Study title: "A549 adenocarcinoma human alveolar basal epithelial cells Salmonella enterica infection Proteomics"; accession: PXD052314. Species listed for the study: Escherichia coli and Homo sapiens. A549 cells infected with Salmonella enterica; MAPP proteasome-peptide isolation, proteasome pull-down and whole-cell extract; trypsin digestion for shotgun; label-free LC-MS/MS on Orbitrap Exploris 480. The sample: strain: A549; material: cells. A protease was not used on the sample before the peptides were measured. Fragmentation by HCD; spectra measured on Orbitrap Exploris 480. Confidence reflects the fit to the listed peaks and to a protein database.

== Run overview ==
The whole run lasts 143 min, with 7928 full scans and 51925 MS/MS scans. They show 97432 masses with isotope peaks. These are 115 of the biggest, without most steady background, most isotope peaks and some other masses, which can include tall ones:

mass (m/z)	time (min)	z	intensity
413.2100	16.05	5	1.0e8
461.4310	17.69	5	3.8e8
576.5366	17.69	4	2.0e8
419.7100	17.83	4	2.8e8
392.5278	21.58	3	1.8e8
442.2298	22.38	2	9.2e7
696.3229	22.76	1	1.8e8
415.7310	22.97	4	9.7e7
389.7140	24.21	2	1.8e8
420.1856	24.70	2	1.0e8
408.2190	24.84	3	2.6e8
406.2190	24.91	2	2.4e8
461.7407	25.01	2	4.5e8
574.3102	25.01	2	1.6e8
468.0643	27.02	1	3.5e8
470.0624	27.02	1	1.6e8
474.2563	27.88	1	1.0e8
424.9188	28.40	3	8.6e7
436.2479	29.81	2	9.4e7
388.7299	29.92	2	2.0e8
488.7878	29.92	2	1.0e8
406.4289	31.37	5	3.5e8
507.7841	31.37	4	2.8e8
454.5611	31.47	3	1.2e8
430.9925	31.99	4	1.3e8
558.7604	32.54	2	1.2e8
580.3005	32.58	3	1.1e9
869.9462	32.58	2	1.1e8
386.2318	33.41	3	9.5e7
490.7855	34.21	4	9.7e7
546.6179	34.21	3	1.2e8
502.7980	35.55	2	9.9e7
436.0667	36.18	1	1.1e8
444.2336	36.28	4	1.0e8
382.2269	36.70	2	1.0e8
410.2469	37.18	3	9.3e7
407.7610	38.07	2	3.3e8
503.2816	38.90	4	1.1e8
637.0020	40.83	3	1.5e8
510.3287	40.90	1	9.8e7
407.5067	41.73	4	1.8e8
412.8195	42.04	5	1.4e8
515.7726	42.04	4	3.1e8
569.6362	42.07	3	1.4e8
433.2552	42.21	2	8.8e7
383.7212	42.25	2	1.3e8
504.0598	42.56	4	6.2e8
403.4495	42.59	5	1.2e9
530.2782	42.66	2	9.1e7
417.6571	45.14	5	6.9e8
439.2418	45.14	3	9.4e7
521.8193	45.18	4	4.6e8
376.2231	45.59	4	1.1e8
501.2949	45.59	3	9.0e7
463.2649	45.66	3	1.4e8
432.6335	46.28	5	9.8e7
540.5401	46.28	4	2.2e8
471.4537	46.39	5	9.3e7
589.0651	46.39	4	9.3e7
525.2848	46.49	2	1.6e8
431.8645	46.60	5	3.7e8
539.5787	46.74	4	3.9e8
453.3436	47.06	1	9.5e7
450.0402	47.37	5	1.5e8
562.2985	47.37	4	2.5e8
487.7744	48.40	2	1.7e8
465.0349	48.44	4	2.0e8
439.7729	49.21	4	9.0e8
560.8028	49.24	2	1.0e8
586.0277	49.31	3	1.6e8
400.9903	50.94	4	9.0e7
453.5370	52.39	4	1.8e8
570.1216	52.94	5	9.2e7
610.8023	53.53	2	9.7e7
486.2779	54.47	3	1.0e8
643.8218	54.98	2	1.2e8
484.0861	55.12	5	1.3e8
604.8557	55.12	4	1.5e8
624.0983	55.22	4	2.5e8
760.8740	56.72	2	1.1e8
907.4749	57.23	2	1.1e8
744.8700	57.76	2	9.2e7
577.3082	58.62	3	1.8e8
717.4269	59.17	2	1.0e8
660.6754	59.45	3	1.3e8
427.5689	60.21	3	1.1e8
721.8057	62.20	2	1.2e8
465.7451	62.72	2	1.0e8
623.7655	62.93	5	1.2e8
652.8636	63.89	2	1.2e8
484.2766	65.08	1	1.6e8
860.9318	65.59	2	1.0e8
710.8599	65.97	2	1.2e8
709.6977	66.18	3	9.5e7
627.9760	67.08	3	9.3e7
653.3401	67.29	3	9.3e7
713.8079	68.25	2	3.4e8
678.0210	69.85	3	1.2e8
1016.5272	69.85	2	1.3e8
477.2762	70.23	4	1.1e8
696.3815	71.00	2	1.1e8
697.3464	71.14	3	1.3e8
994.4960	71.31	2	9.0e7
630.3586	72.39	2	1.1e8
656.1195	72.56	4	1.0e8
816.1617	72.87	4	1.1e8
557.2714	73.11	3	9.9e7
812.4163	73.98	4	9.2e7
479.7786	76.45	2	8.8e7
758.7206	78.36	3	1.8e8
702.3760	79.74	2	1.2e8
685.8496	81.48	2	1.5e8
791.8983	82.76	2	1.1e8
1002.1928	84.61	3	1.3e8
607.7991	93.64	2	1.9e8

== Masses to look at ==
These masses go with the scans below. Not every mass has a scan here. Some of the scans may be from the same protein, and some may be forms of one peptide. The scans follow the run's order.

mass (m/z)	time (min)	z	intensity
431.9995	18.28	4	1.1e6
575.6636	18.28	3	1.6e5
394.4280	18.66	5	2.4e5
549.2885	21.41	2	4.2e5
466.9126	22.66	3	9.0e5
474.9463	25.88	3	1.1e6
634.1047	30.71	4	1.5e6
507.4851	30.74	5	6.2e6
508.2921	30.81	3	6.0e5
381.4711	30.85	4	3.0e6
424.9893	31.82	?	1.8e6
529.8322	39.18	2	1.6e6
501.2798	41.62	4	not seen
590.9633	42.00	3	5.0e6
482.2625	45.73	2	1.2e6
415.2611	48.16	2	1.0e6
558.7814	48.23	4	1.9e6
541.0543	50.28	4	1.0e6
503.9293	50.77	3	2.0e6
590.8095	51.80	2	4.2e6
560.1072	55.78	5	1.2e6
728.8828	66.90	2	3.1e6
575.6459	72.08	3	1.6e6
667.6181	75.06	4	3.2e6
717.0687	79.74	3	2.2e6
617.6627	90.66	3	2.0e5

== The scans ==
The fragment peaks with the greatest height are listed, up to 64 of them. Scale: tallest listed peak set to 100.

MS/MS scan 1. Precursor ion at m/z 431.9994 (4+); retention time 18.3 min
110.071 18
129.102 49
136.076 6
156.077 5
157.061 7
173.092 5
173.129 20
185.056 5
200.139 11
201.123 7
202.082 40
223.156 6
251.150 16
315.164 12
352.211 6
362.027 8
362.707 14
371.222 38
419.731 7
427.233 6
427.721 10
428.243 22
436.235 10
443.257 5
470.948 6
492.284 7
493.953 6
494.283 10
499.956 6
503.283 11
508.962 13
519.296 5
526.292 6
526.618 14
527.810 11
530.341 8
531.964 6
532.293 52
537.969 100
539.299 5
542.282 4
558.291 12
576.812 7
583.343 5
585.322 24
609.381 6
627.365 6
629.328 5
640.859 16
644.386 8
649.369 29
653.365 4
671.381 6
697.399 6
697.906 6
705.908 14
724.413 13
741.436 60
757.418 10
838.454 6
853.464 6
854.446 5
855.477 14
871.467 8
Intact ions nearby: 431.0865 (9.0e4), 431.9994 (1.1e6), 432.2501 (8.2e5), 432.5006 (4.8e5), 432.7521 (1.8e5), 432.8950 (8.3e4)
Peaks accounted for:
ion	m/z
y4	530.341
y5 +N	644.386
y6 +P	741.436
y6(2+)	371.222
y7 +N	855.477
y8(2+) +K	492.284
y9(2+) +A	527.810
y9(3+)	352.211
y10(2+) +D	585.322
y11(2+) +K	649.369
y12(2+) +L	705.908
y12(3+)	470.948
y13(3+) +N	508.962
y14(3+) +S	537.969
b2 +IS	201.123
b3 +N	315.164
b4 +L	428.243
b6 +KD	671.381
y5-17	627.365
y6-17	724.413
y7-17	838.454
y7-17(2+)	419.731
y9-17(2+)	519.296
y10-17(2+)	576.812
y11-17(2+)	640.859
y12-17(2+)	697.399
b6-18	653.365
b7-18(2+)	362.707
b8-17	853.464
b10-18(2+)	532.293
a2	173.129
int(AK)	200.139
int(SN)	202.082
int(PNLRK)	609.381
y12-17(2+) isotope	697.906
Assignment: ISNLKDAKNPNLRKN
How sure: almost certain

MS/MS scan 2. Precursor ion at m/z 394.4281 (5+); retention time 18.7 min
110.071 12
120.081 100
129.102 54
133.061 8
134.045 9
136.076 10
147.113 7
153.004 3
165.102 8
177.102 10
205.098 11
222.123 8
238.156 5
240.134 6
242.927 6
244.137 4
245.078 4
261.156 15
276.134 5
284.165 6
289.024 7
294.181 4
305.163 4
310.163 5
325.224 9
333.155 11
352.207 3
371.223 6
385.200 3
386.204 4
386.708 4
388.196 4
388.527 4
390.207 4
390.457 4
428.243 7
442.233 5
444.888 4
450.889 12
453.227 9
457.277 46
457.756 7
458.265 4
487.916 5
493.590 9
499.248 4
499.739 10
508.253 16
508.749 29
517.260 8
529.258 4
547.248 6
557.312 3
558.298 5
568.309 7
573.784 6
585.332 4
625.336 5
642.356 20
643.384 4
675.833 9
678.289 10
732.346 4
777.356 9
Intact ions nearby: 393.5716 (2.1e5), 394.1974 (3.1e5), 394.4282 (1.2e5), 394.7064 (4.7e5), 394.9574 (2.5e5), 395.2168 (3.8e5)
Against scan 1, the neutral mass is about 243.14 Da heavier. The peaks in common include that scan's y6(2+), y9(3+) and y10(2+). Shifted by that mass: scan 1's b3 to 558.298 (b5 here).
Peaks accounted for:
ion	m/z
y1 +N	133.061
y2 +K	261.156
y6(2+)	371.223
y7(2+) +N	428.243
y9(3+) +AK	352.207
y10(2+) +D	585.332
b2 +SR	244.137
b5 +ISN	558.298
b8(2+) +LKD	457.756
b10(2+) +AK	557.312
Assignment: SRISNLKDAKNPNLRKN
How sure: highly likely

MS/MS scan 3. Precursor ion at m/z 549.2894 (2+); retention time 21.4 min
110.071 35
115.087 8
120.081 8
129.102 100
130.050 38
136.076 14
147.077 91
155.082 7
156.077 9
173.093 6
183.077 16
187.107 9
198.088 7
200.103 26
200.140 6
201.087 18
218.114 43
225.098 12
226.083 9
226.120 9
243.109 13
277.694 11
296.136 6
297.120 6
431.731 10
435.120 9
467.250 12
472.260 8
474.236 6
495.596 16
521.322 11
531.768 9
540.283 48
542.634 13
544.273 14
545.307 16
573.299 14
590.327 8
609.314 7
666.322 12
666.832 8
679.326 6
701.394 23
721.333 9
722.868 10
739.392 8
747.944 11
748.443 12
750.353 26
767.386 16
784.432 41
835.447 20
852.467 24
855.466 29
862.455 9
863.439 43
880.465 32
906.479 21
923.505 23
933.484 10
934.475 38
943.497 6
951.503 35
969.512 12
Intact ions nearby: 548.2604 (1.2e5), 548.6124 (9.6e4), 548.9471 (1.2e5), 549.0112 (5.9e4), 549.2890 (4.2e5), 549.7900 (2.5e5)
Peaks accounted for:
ion	m/z
y1 +Q	147.077
y2 +A	218.114
y7	784.432
y8 +A	855.466
y9 +N	969.512
b2 +QN	243.109
b7	767.386
b8 +L	880.465
b9 +A	951.503
y1-17	130.050
y2-18	200.103
y2-17	201.087
b2-18	225.098
b2-17	226.083
b3-18	296.136
b3-17	297.120
b7-17	750.353
b8-18	862.455
b8-17	863.439
b8-18(2+)	431.731
b9-18	933.484
b9-17	934.475
b9-18(2+)	467.250
a8	852.467
a9	923.505
parent-18(2+)	540.283
Assignment: QNAPREALAQ
How sure: almost certain

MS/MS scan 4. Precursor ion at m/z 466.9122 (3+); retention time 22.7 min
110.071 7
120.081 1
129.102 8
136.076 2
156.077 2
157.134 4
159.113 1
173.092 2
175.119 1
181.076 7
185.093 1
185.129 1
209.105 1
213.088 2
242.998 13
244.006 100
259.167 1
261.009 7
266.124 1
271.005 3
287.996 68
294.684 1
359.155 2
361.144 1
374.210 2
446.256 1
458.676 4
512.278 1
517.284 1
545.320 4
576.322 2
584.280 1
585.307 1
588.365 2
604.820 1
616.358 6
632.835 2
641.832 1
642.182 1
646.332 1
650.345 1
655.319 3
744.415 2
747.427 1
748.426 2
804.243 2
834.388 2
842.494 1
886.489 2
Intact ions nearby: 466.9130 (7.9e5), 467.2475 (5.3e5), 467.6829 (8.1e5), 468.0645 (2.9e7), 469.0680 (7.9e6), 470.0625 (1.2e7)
Peaks accounted for:
ion	m/z
y6	584.280
y7 +A	655.319
b5	545.320
b6 +A	616.358
b7 +Q	744.415
b9 +AA	886.489
b10(2+) +H	512.278
b12(2+) +QG	604.820
y2-18	173.092
y4-17	359.155
b13-18(2+)	646.332
a6	588.365
imm. H	110.071
imm. F	120.081
Assignment: VARFAAQAAHQGTA
How sure: highly likely

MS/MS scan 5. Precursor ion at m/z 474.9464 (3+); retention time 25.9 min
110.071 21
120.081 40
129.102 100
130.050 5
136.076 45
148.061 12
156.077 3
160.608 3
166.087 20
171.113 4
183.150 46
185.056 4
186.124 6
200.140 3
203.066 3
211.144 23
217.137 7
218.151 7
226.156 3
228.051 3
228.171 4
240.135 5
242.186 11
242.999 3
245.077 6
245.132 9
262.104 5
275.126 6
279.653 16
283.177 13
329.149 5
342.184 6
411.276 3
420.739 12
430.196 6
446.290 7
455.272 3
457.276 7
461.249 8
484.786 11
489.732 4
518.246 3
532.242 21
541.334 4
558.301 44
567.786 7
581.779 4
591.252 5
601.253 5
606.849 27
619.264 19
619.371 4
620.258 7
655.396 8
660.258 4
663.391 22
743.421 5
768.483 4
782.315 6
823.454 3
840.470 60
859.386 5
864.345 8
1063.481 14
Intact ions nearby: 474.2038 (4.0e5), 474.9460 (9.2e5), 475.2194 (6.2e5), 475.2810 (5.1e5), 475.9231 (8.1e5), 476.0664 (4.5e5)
Peaks accounted for:
ion	m/z
y5	461.249
y6 +P	558.301
y6(2+)	279.653
y8 +GK	743.421
y9 +P	840.470
y9(2+)	420.739
y10(2+) +K	484.786
y11(2+) +L	541.334
y12(2+) +M	606.849
y13(2+) +L	663.391
b2 +PL	211.144
b3 +M	342.184
b4 +L	455.272
a2	183.150
int(KPG)	283.177
int(KPGK)	411.276
Assignment: PLMLKPGKPAGRGT
How sure: almost certain

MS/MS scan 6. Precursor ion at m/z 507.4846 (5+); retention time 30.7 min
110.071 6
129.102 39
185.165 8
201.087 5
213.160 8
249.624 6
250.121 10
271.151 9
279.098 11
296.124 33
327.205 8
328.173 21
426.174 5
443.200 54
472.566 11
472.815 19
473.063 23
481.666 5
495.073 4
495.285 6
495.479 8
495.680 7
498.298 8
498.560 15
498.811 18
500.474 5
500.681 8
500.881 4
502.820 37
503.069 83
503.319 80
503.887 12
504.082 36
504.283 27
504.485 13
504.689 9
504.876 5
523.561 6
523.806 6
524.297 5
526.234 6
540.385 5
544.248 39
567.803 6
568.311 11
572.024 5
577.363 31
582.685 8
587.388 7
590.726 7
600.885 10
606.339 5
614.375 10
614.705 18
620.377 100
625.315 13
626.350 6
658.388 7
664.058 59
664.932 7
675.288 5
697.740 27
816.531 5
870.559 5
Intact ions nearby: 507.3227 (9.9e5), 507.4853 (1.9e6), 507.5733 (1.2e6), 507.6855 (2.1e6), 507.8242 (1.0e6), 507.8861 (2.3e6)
Peaks accounted for:
ion	m/z
y7	870.559
y13(3+)	577.363
y14(3+) +E	620.377
y15(3+) +M	664.058
y16(3+) +T	697.740
b2 +RN	271.151
b3 +G	328.173
b4 +D	443.200
b5 +T	544.248
b6 +M	675.288
b4-17	426.174
b5-18	526.234
parent-18(5+)	503.887
parent-17(5+)	504.082
parent-17(5+) isotope	504.283
parent-17(5+) 2nd isotope	504.485
parent-17(5+) 3rd isotope	504.689
Assignment: RNGDTMEYRKKQRPLKIRML
How sure: highly likely

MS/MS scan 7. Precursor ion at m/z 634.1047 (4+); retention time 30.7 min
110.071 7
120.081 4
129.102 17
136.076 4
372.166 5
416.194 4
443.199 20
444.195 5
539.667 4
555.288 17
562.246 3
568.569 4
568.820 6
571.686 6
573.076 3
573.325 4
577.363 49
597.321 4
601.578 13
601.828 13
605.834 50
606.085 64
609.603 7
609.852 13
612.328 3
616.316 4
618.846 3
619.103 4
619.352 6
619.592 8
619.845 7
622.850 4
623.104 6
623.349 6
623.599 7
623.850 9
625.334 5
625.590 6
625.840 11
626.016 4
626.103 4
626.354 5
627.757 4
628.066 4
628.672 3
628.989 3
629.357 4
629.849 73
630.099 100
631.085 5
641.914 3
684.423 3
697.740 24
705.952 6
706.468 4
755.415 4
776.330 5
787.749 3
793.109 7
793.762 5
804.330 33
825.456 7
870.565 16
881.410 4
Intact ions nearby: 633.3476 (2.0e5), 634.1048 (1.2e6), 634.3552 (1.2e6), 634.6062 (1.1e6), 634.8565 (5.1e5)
The same neutral mass as scan 6, in a different charge state and at about the same time. Recurring here: that scan's b4, y7, y13(3+) and y16(3+).
Peaks accounted for:
ion	m/z
y7	870.565
y10(2+) +KQR	641.914
y11(2+) +K	705.952
y13(3+) +YR	577.363
y16(3+) +TME	697.740
y19(3+) +NGD	793.109
b4	443.199
b7 +TME	804.330
b9(2+) +YR	562.246
b13(3+)	555.288
b15(3+) +PL	625.334
parent-17(4+)	629.849
imm. Y	136.076
parent-17(4+) isotope	630.099
Assignment: RNGDTMEYRKKQRPLKIRML
How sure: highly likely

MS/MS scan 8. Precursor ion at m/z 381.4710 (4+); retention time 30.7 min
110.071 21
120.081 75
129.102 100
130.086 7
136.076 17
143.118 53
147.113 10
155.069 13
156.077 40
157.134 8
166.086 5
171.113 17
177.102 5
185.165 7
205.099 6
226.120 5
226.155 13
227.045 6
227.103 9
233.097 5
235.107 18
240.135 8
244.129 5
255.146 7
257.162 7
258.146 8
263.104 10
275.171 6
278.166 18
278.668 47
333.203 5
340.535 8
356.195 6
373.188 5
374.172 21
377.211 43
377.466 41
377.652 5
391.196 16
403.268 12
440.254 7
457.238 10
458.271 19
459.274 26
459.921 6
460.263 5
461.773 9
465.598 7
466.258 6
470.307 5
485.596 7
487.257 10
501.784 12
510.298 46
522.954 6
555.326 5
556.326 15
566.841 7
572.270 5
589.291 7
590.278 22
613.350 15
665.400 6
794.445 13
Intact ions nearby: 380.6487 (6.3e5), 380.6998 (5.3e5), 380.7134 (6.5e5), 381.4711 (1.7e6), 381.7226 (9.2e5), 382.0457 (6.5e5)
Peaks accounted for:
ion	m/z
y1 +K	147.113
y2 +Q	275.171
y3 +K	403.268
y5 +YV	665.400
y5(2+)	333.203
y6 +E	794.445
y7(2+) +K	461.773
y8(2+) +P	510.298
y8(3+)	340.535
y9(2+) +L	566.841
y11(3+) +DF	465.598
b2 +KD	244.129
b3 +F	391.196
y1-18	129.102
y1-17	130.086
y2-18	257.162
y2-17	258.146
y8-17(2+)	501.784
b2-18	226.120
b2-17	227.103
b3-18	373.188
b3-17	374.172
b4-17	487.257
parent-17(4+)	377.211
imm. F	120.081
imm. Y	136.076
parent-17(4+) isotope	377.466
Assignment: KDFLPKEYVKQK
How sure: almost certain

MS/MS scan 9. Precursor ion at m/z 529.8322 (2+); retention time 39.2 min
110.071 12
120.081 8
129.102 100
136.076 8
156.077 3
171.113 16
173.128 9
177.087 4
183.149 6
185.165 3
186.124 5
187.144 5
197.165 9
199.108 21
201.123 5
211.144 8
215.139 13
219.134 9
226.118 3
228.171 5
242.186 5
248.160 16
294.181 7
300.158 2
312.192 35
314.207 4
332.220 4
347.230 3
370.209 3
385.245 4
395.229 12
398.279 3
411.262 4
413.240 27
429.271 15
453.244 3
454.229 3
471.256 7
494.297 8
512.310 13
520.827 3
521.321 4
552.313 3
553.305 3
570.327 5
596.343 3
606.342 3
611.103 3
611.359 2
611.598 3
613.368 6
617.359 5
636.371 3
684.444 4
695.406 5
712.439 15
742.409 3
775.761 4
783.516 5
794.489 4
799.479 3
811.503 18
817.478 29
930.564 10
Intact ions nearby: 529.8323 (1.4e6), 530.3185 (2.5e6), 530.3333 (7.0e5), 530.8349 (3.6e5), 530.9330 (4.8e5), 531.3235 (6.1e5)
Peaks accounted for:
ion	m/z
y2 +KT	248.160
y3 +V	347.230
y6 +GNV	617.359
y8 +SI	817.478
y9 +I	930.564
b2 +KI	242.186
b6	613.368
b7 +V	712.439
b8 +V	811.503
y4-17	429.271
y8-18	799.479
b3-17	312.192
b6-17	596.343
b7-17	695.406
b8-17	794.489
a7	684.444
parent-18(2+)	520.827
parent-17(2+)	521.321
int(ISI)	314.207
int(GNVV)	370.209
Assignment: KISIGNVVKT
How sure: almost certain

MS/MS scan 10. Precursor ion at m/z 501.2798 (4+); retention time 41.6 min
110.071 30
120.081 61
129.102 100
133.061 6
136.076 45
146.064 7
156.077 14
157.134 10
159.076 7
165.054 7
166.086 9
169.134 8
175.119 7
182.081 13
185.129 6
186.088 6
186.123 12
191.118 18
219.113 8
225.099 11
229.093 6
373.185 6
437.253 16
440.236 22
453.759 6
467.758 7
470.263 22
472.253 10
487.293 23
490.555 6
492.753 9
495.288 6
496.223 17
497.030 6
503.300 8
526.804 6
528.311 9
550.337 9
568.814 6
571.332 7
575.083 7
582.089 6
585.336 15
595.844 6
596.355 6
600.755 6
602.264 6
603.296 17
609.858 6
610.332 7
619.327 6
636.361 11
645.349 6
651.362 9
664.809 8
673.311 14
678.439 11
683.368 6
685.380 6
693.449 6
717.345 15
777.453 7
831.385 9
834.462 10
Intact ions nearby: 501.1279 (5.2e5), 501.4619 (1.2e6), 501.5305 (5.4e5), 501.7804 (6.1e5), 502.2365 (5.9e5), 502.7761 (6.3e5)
Peaks accounted for:
ion	m/z
y1 +F	166.086
y4 +WKR	636.361
y6 +PT	834.462
y10(2+)	645.349
b3 +RSE	373.185
b4 +V	472.253
b5 +I	585.336
imm. F	120.081
Assignment: RSEVIKNNLNPTWKRF
How sure: highly likely

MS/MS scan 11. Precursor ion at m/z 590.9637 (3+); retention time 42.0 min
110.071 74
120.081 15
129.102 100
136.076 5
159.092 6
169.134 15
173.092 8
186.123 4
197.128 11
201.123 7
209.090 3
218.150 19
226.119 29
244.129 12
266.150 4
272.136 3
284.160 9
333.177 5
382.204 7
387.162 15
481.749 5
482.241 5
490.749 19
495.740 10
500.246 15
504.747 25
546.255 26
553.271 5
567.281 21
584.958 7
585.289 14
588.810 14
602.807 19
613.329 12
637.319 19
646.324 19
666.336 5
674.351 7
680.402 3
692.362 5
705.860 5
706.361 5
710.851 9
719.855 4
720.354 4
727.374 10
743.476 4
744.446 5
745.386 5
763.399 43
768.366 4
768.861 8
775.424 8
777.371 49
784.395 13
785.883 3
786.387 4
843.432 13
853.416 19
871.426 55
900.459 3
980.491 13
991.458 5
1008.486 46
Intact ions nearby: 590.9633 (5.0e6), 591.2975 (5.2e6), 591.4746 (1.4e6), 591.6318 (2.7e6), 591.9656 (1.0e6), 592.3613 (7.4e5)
Peaks accounted for:
ion	m/z
y2 +KA	218.150
y3 +D	333.177
y5 +SF	567.281
y7 +PV	763.399
y7(2+)	382.204
y8 +H	900.459
b2 +RD	272.136
b3 +D	387.162
b4 +I	500.246
b5 +L	613.329
b6 +N	727.374
b7 +G	784.395
b8 +S	871.426
b9 +H	1008.486
b9(2+)	504.747
b10(2+) +P	553.271
b11(2+) +V	602.807
b12(2+) +S	646.324
b13(2+) +F	719.855
b14(2+) +D	777.371
y2-17	201.123
y7-18	745.386
b4-18	482.241
b8-18	853.416
b9-17	991.458
b9-18(2+)	495.740
b12-18(2+)	637.319
b13-18(2+)	710.851
b14-18(2+)	768.366
b14-17(2+)	768.861
a8	843.432
a9	980.491
parent-18(3+)	584.958
parent-17(3+)	585.289
int(PV-28)	169.134
int(PV)	197.128
int(DK)	244.129
int(PVS-18)	266.150
int(PVS)	284.160
int(PVSFD)	546.255
int(PVSFDK)	674.351
imm. H	110.071
imm. F	120.081
b13(2+) isotope	720.354
Assignment: RDDILNGSHPVSFDKA
How sure: almost certain

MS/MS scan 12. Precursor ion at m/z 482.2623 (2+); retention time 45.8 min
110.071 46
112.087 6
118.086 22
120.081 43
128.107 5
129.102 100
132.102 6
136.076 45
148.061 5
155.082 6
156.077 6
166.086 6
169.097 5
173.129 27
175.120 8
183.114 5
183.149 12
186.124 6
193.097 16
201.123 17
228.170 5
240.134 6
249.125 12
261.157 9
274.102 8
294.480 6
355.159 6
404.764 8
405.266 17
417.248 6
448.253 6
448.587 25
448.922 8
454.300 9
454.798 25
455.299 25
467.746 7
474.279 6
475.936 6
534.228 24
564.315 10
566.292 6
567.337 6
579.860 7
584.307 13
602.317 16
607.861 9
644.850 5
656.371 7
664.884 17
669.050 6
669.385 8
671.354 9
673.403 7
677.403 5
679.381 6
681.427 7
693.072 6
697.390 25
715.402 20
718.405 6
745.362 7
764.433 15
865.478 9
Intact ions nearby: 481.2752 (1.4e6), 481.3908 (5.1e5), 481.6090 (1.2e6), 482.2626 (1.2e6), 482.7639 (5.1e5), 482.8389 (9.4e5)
Peaks accounted for:
ion	m/z
y1 +V	118.086
y2 +M	249.125
b3 +DGT	274.102
b6 +VKT	602.317
b7 +I	715.402
y6-17	673.403
b4-18	355.159
b6-18	584.307
b7-18	697.390
Assignment: DGTVKTIMV
How sure: almost certain

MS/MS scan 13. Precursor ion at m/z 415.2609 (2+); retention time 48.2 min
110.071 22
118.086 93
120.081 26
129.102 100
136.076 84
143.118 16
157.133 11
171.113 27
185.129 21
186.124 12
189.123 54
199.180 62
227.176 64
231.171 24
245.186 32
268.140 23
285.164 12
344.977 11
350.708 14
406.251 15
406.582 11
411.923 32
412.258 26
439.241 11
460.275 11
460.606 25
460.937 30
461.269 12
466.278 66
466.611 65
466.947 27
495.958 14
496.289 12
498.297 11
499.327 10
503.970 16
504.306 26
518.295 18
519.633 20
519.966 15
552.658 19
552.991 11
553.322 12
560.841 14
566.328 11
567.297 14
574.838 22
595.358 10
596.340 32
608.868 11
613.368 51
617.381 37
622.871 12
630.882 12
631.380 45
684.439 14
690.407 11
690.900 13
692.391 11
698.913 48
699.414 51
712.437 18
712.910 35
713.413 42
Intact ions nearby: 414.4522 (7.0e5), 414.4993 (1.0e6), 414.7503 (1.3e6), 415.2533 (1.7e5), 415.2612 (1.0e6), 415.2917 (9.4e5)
Against scan 9, the neutral mass is about 229.14 Da lighter. Shared peaks include scan 9's b6 and b7. Moved by the same mass: that scan's y3 to 118.086 (y1 here).
Peaks accounted for:
ion	m/z
y1 +V	118.086
b5	499.327
b6 +N	613.368
b7 +V	712.437
b6-18	595.358
b6-17	596.340
a7	684.439
parent-18(2+)	406.251
Assignment: KISIGNVV
How sure: highly likely

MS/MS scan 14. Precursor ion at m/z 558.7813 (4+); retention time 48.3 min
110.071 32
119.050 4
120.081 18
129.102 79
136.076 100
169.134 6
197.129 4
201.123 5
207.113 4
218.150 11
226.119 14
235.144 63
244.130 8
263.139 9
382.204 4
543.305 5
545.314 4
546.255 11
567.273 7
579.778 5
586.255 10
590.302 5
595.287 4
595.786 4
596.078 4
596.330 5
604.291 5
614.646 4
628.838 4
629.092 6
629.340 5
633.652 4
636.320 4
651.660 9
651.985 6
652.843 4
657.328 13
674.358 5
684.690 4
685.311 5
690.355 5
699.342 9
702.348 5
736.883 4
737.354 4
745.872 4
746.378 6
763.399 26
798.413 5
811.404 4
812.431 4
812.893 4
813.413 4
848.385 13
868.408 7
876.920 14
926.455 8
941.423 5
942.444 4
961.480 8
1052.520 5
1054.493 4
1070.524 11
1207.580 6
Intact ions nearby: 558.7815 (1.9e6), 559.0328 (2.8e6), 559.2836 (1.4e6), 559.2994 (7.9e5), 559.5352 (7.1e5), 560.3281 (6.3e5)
Against scan 11, the neutral mass is about 461.23 Da heavier. Shared peaks include scan 11's y2, y5, y7 and y7(2+). Moved by the same mass, divided by the ion's charge: scan 11's b3 to 848.385 (b7 here), b4 to 961.480 (b8 here), b12(2+) to 876.920 (b16(2+) here).
Peaks accounted for:
ion	m/z
y2 +KA	218.150
y5 +SFD	567.273
y7 +PV	763.399
y7(2+)	382.204
y11(2+)	579.778
y12(2+) +L	636.320
y17(3+)	614.646
y18(3+) +Q	657.328
y19(3+) +V	690.355
b2 +YV	263.139
b7	848.385
b8 +I	961.480
b16(2+)	876.920
y2-17	201.123
y7-17	746.378
b16-17(2+)	868.408
a2	235.144
int(PV-28)	169.134
int(PV)	197.129
int(DK)	244.130
int(PVSFD)	546.255
imm. H	110.071
imm. F	120.081
imm. Y	136.076
Assignment: YVQARDDILNGSHPVSFDKA
How sure: almost certain

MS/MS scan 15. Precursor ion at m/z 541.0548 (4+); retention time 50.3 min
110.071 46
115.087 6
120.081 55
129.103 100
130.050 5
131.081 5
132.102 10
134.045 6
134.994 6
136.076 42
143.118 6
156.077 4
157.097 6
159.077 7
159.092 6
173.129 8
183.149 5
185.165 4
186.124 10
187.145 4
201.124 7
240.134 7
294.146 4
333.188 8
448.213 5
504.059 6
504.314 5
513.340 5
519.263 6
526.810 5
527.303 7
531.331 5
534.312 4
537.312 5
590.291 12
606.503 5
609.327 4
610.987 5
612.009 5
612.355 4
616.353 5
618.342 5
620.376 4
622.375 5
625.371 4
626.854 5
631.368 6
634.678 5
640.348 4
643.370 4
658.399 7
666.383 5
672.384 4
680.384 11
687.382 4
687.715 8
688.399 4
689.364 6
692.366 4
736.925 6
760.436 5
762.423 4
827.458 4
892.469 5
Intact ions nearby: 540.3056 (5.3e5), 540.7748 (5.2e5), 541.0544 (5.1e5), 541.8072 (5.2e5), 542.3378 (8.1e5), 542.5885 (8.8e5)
Peaks accounted for:
ion	m/z
y6	689.364
y11(2+)	666.383
b4	527.303
b11(2+)	680.384
b12(2+) +L	736.925
y1-17	130.050
imm. F	120.081
imm. W	159.092
Assignment: LNIWGVM(+15.99)LFIRLSWIVGQ
How sure: about even

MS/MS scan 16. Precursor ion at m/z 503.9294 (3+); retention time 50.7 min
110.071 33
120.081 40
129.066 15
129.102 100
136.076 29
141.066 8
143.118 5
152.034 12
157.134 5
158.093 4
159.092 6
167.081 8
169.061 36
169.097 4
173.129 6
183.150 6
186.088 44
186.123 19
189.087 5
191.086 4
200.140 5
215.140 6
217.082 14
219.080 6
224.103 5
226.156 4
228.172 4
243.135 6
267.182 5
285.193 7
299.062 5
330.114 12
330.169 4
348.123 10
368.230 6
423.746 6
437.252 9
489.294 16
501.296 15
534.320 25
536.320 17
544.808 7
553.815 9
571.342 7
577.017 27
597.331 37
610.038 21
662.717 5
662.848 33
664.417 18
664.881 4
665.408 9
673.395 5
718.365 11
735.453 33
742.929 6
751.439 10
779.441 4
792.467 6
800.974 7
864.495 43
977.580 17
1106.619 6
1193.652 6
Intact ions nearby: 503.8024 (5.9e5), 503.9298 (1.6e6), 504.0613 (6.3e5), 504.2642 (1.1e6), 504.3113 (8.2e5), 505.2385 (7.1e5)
Peaks accounted for:
ion	m/z
y3 +RYV	437.252
y4 +V	536.320
y5 +K	664.417
y6 +A	735.453
y6(2+)	368.230
y7 +E	864.495
y8 +I	977.580
y8(2+)	489.294
y9 +E	1106.619
y9(2+)	553.815
y10 +S	1193.652
y10(2+)	597.331
y11(2+) +M	662.848
b2 +GQ	186.088
y7-18(2+)	423.746
y9-18(2+)	544.808
y12-17(2+)	718.365
b2-17	169.061
a2	158.093
int(SE-28)	189.087
int(MS-28)	191.086
int(AK)	200.140
int(EI-28)	215.140
int(SE)	217.082
int(MS)	219.080
int(KV)	228.172
int(EI)	243.135
int(MSE-18)	330.114
int(SEI)	330.169
int(MSE)	348.123
imm. Y	136.076
Assignment: GQMSEIEAKVRYV
How sure: almost certain

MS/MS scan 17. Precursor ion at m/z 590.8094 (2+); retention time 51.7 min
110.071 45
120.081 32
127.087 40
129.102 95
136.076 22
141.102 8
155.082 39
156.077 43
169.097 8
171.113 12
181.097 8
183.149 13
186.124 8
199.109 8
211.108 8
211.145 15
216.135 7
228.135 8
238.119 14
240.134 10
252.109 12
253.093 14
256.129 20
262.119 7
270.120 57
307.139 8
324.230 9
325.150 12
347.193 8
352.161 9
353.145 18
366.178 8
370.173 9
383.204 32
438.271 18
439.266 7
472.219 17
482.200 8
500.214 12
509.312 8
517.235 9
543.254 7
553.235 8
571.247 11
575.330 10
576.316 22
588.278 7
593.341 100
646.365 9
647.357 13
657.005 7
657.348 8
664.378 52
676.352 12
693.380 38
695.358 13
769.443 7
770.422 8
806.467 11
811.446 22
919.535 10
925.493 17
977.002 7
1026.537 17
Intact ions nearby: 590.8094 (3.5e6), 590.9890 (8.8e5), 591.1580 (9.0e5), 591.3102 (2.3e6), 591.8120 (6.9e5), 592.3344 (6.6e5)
Peaks accounted for:
ion	m/z
y1 +H	156.077
y2 +N	270.120
y3 +I	383.204
y5 +PI	593.341
y6 +A	664.378
y7 +F	811.446
y8 +N	925.493
y9 +T	1026.537
b2 +GP	155.082
b3 +T	256.129
b4 +N	370.173
b6 +FA	588.278
y2-18	252.109
y2-17	253.093
y3-17	366.178
y5-17	576.316
y6-17	647.357
b3-18	238.119
b4-18	352.161
b4-17	353.145
b5-17	500.214
b6-17	571.247
a2	127.087
a3	228.135
int(AP-28)	141.102
int(AP)	169.097
int(PT-28)	171.113
int(PT-18)	181.097
int(PI-28)	183.149
int(PT)	199.109
int(PI)	211.145
int(NF)	262.119
int(PII)	324.230
int(PIIN)	438.271
imm. H	110.071
imm. F	120.081
Assignment: GPTNFAPIINH
How sure: almost certain

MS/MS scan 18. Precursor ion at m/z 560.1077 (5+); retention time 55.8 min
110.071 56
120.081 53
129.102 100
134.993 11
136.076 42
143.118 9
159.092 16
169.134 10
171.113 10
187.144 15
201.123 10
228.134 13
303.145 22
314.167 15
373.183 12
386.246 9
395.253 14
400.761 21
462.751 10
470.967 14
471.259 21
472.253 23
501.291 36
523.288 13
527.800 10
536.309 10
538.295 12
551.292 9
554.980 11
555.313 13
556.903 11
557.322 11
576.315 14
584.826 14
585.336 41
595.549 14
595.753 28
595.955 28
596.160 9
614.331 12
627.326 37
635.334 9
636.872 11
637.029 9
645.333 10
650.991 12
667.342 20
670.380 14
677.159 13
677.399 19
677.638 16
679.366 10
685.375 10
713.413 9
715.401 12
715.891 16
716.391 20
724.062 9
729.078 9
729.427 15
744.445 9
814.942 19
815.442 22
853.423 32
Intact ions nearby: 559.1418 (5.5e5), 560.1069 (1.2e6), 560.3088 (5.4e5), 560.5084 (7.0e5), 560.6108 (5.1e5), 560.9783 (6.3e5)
Compared with scan 10, the neutral mass is about 794.41 Da heavier. Shared peaks include that scan's b3, b4 and b5.
Peaks accounted for:
ion	m/z
y2 +HF	303.145
y5 +PVQ	627.326
y5(2+)	314.167
y11(2+)	715.891
y13(2+) +PT	814.942
b3 +RSE	373.183
b4 +V	472.253
b5 +I	585.336
b8(2+) +KNN	471.259
b9(2+) +L	527.800
b10(2+) +N	584.826
b18(3+)	724.062
y10-17(2+)	614.331
b8-17(2+)	462.751
b10-17(2+)	576.315
imm. H	110.071
imm. F	120.081
imm. W	159.092
y11(2+) isotope	716.391
y13(2+) isotope	815.442
Assignment: RSEVIKNNLNPTWKRFSVPVQHF
How sure: highly likely

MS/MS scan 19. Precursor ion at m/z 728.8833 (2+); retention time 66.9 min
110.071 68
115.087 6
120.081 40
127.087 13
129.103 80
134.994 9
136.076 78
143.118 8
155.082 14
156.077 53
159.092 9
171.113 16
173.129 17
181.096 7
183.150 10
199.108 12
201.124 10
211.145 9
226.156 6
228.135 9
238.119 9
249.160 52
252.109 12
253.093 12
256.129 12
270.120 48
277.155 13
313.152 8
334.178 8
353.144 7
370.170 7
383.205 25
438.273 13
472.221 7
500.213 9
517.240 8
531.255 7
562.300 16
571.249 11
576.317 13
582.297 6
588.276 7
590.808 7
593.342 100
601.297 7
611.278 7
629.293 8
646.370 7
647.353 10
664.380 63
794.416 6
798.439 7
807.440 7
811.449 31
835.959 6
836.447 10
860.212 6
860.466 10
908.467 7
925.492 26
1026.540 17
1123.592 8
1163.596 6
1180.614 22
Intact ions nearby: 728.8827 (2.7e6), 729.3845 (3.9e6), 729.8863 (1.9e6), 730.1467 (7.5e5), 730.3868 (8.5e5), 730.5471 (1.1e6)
Relative to scan 17, this peptide measures about 276.15 Da heavier. The peaks in common include scan 17's y1, y2, y3, y5, y6, y7, y8 and y9.
Peaks accounted for:
ion	m/z
y1 +H	156.077
y2 +N	270.120
y3 +I	383.205
y5 +PI	593.342
y6 +A	664.380
y7 +F	811.449
y8 +N	925.492
y9 +T	1026.540
y10 +P	1123.592
y10(2+)	562.300
y11 +G	1180.614
y11(2+)	590.808
b2 +LY	277.155
b3 +G	334.178
y2-18	252.109
y2-17	253.093
y5-17	576.317
y6-17	647.353
y7-17	794.416
y8-17	908.467
y11-17	1163.596
y11-17(2+)	582.297
b6-17	629.293
a2	249.160
int(GP-28)	127.087
int(GP)	155.082
int(PT-28)	171.113
int(PT-18)	181.096
int(PI-28)	183.150
int(PT)	199.108
int(PI)	211.145
int(IN)	228.135
int(GPT-18)	238.119
int(GPT)	256.129
int(PTN)	313.152
int(GPTN)	370.170
int(PIIN)	438.273
int(PTNFA)	531.255
imm. H	110.071
imm. F	120.081
imm. Y	136.076
Assignment: LYGPTNFAPIINH
How sure: almost certain

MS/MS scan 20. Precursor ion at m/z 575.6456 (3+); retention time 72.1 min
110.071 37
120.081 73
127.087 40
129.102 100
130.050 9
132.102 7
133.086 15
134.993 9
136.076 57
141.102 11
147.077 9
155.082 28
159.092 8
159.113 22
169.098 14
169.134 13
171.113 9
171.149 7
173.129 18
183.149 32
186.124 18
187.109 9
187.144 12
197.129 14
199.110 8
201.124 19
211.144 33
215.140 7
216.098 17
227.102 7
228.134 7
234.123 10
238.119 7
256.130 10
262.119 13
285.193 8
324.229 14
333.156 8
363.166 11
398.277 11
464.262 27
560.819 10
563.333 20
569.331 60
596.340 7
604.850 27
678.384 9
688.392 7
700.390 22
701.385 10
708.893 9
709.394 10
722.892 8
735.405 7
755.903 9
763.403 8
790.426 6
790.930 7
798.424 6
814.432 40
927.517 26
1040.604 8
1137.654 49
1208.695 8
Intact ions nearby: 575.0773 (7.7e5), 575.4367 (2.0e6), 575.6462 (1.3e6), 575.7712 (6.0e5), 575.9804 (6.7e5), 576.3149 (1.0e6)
Against scan 17, the neutral mass is about 544.31 Da heavier. The peaks in common include scan 17's b2 and b3. Moved by the same mass: that scan's y1 to 700.390 (y6 here), y2 to 814.432 (y7 here), y3 to 927.517 (y8 here), y5 to 1137.654 (y10 here), y6 to 1208.695 (y11 here).
Peaks accounted for:
ion	m/z
y4	464.262
y5 +V	563.333
y6 +H	700.390
y7 +N	814.432
y8 +I	927.517
y9 +I	1040.604
y10 +P	1137.654
y10(2+)	569.331
y11 +A	1208.695
y11(2+)	604.850
y12(2+) +F	678.384
y13(2+) +N	735.405
b2 +GP	155.082
b3 +T	256.130
b8	798.424
y10-17(2+)	560.819
y11-17(2+)	596.340
b3-18	238.119
a2	127.087
a3	228.134
int(AP-28)	141.102
int(AP)	169.098
int(VA)	171.113
int(PI-28)	183.149
int(PT)	199.110
int(PI)	211.144
int(TN)	216.098
int(NF-28)	234.123
int(NF)	262.119
int(PII)	324.229
int(NFA)	333.156
int(TNF)	363.166
imm. H	110.071
imm. F	120.081
Assignment: GPTNFAPIINHVARFA
How sure: almost certain

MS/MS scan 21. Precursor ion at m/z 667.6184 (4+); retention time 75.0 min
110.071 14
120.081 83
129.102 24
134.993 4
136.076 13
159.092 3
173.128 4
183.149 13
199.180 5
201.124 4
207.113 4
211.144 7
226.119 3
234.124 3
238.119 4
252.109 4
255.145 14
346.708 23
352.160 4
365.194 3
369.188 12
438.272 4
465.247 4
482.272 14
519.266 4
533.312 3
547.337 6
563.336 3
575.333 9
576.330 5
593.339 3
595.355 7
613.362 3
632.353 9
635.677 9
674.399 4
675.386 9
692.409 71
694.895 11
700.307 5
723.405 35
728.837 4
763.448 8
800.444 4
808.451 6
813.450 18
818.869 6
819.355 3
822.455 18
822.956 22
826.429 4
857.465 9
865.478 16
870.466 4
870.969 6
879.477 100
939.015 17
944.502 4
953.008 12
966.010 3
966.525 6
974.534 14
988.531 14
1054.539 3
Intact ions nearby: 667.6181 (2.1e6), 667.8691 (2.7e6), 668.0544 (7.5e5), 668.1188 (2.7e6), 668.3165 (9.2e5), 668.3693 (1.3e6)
Peaks accounted for:
ion	m/z
y2 +HV	255.145
y3 +N	369.188
y4 +I	482.272
y5 +I	595.355
y6 +P	692.409
y6(2+)	346.708
y7 +A	763.448
b4	519.266
b5 +L	632.353
b7 +PQ	857.465
b10(2+) +VRL	613.362
b11(2+) +Y	694.895
b12(2+) +G	723.405
b14(2+) +PT	822.455
b15(2+) +N	879.477
b16(2+) +F	953.008
b16(3+)	635.677
b17(2+) +A	988.531
y3-17	352.160
y4-17	465.247
y6-17	675.386
b14-18(2+)	813.450
b15-18(2+)	870.466
b15-17(2+)	870.969
b16-17(2+)	944.502
int(LP-28)	183.149
int(LP)	211.144
int(PQ)	226.119
int(NH)	252.109
int(INH)	365.194
int(LPQV)	438.272
int(PIINH)	575.333
imm. H	110.071
imm. F	120.081
imm. Y	136.076
b14(2+) isotope	822.956
Assignment: YRQALPQVRLYGPTNFAPIINHV
How sure: almost certain

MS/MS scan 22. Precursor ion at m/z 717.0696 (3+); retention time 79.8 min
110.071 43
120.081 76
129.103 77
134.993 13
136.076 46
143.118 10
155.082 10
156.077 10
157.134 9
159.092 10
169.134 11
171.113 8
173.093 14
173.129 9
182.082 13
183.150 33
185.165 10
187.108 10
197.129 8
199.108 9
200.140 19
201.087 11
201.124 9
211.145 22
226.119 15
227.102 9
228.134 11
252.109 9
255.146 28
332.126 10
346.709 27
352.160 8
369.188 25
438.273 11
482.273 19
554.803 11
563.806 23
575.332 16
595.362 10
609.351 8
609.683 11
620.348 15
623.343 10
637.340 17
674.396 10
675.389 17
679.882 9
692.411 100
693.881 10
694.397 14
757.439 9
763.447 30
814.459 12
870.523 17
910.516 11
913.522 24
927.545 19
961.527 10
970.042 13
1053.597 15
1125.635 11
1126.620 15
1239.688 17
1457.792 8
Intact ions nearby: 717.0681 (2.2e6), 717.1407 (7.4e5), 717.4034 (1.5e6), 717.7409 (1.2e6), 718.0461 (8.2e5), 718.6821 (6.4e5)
Against scan 21, the neutral mass is about 518.26 Da lighter. The peaks in common include scan 21's y2, y3, y4, y5, y6, y6(2+) and y7. Shifted by that mass, divided by the ion's charge: that scan's b15(2+) to 620.348 (b11(2+) here), b16(2+) to 693.881 (b12(2+) here).
Peaks accounted for:
ion	m/z
y2 +HV	255.146
y3 +N	369.188
y4 +I	482.273
y5 +I	595.362
y6 +P	692.411
y6(2+)	346.709
y7 +A	763.447
y8 +F	910.516
y17(2+)	970.042
b2 +LP	211.145
b4 +QV	438.273
b7 +RLY	870.523
b8 +G	927.545
b10 +PT	1125.635
b11 +N	1239.688
b11(2+)	620.348
b12(2+) +F	693.881
b13 +A	1457.792
y3-17	352.160
y6-17	675.389
y17-17(2+)	961.527
a2	183.150
int(GP)	155.082
int(PT-28)	171.113
int(PT)	199.108
int(QV-28)	200.140
int(PQ)	226.119
int(QV)	228.134
int(NH)	252.109
int(PIINH)	575.332
int(PQVRLY)	757.439
imm. H	110.071
imm. F	120.081
imm. Y	136.076
Assignment: LPQVRLYGPTNFAPIINHV
How sure: almost certain

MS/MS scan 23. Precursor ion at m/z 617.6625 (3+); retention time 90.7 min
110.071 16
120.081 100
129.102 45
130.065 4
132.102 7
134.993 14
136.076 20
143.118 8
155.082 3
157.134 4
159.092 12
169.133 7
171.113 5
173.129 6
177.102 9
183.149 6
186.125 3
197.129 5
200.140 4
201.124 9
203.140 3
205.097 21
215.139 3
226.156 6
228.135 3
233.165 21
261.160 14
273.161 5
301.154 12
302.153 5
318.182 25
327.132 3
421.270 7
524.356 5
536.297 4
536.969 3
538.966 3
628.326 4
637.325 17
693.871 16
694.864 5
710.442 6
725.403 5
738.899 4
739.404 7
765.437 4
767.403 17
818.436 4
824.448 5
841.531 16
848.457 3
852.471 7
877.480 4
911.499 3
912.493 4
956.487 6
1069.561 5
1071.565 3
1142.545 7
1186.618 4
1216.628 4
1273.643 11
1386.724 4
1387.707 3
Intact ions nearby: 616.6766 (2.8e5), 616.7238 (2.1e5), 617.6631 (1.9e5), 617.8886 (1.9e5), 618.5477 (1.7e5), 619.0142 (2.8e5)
Peaks accounted for:
ion	m/z
y1 +L	132.102
y7	841.531
y7(2+)	421.270
y9(2+) +DD	536.297
y10 +D	1186.618
y11 +S	1273.643
y11(2+)	637.325
y12 +L	1386.724
y12(2+)	693.871
b2 +FG	205.097
b3 +L	318.182
b14(2+)	767.403
y11-18(2+)	628.326
a2	177.102
int(GL-28)	143.118
int(GL)	171.113
int(LS-28)	173.129
int(KG)	186.125
int(LS)	201.124
int(PK)	226.156
int(LF-28)	233.165
int(LF)	261.160
int(PKKGI)	524.356
imm. F	120.081
imm. W	159.092
Assignment: FGLFLSDDDPKKGIWL
How sure: almost certain

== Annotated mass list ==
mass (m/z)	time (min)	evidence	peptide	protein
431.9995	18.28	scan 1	ISNLKDAKNPNLRKN	TCEA1
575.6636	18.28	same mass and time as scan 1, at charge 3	ISNLKDAKNPNLRKN	TCEA1
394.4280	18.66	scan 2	SRISNLKDAKNPNLRKN	TCEA1
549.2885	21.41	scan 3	QNAPREALAQ	CPNE1
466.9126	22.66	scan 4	VARFAAQAAHQGTA	CPNE1
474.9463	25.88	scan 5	PLMLKPGKPAGRGT	CPNE1
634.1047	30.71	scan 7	RNGDTMEYRKKQRPLKIRML	TLN1
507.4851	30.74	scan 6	RNGDTMEYRKKQRPLKIRML	TLN1
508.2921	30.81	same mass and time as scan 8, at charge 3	KDFLPKEYVKQK	TLN1
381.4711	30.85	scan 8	KDFLPKEYVKQK	TLN1
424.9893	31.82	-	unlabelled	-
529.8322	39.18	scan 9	KISIGNVVKT	TLN1
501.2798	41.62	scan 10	RSEVIKNNLNPTWKRF	CPNE1
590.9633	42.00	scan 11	RDDILNGSHPVSFDKA	TLN1
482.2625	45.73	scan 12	DGTVKTIMV	TLN1
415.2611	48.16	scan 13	KISIGNVV	TLN1
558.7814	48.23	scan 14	YVQARDDILNGSHPVSFDKA	TLN1
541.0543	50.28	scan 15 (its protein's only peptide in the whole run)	LNIWGVM(+15.99)LFIRLSWIVGQ (only a guess)	SLC12A2, if the peptide is right (rests on one peptide)
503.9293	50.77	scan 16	GQMSEIEAKVRYV	TLN1
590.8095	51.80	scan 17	GPTNFAPIINH	CPNE1
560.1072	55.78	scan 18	RSEVIKNNLNPTWKRFSVPVQHF	CPNE1
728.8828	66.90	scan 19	LYGPTNFAPIINH	CPNE1
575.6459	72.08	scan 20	GPTNFAPIINHVARFA	CPNE1
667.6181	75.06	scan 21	YRQALPQVRLYGPTNFAPIINHV	CPNE1
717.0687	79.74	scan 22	LPQVRLYGPTNFAPIINHV	CPNE1
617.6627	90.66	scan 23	FGLFLSDDDPKKGIWL	TLN1

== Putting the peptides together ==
- Scans 1 and 2: 2 peptides of Transcription elongation factor A protein 1 (TCEA1, P23193). These scans cover residues 193-209 of its 301 residues.
- Scans 3, 4, 5, 10, 17, 18, 19, 20, 21 and 22: 10 peptides of Copine-1 (CPNE1, Q99829). These scans cover residues 113-126, 177-199, 376-411 and 490-499 of its 537 residues.
- Scans 6, 7, 8, 9, 11, 12, 13, 14, 16 and 23: 9 peptides of Talin-1 (TLN1, Q9Y490). These scans cover residues 7-16, 47-62, 74-102, 216-235, 263-274 and 287-299 of its 2541 residues.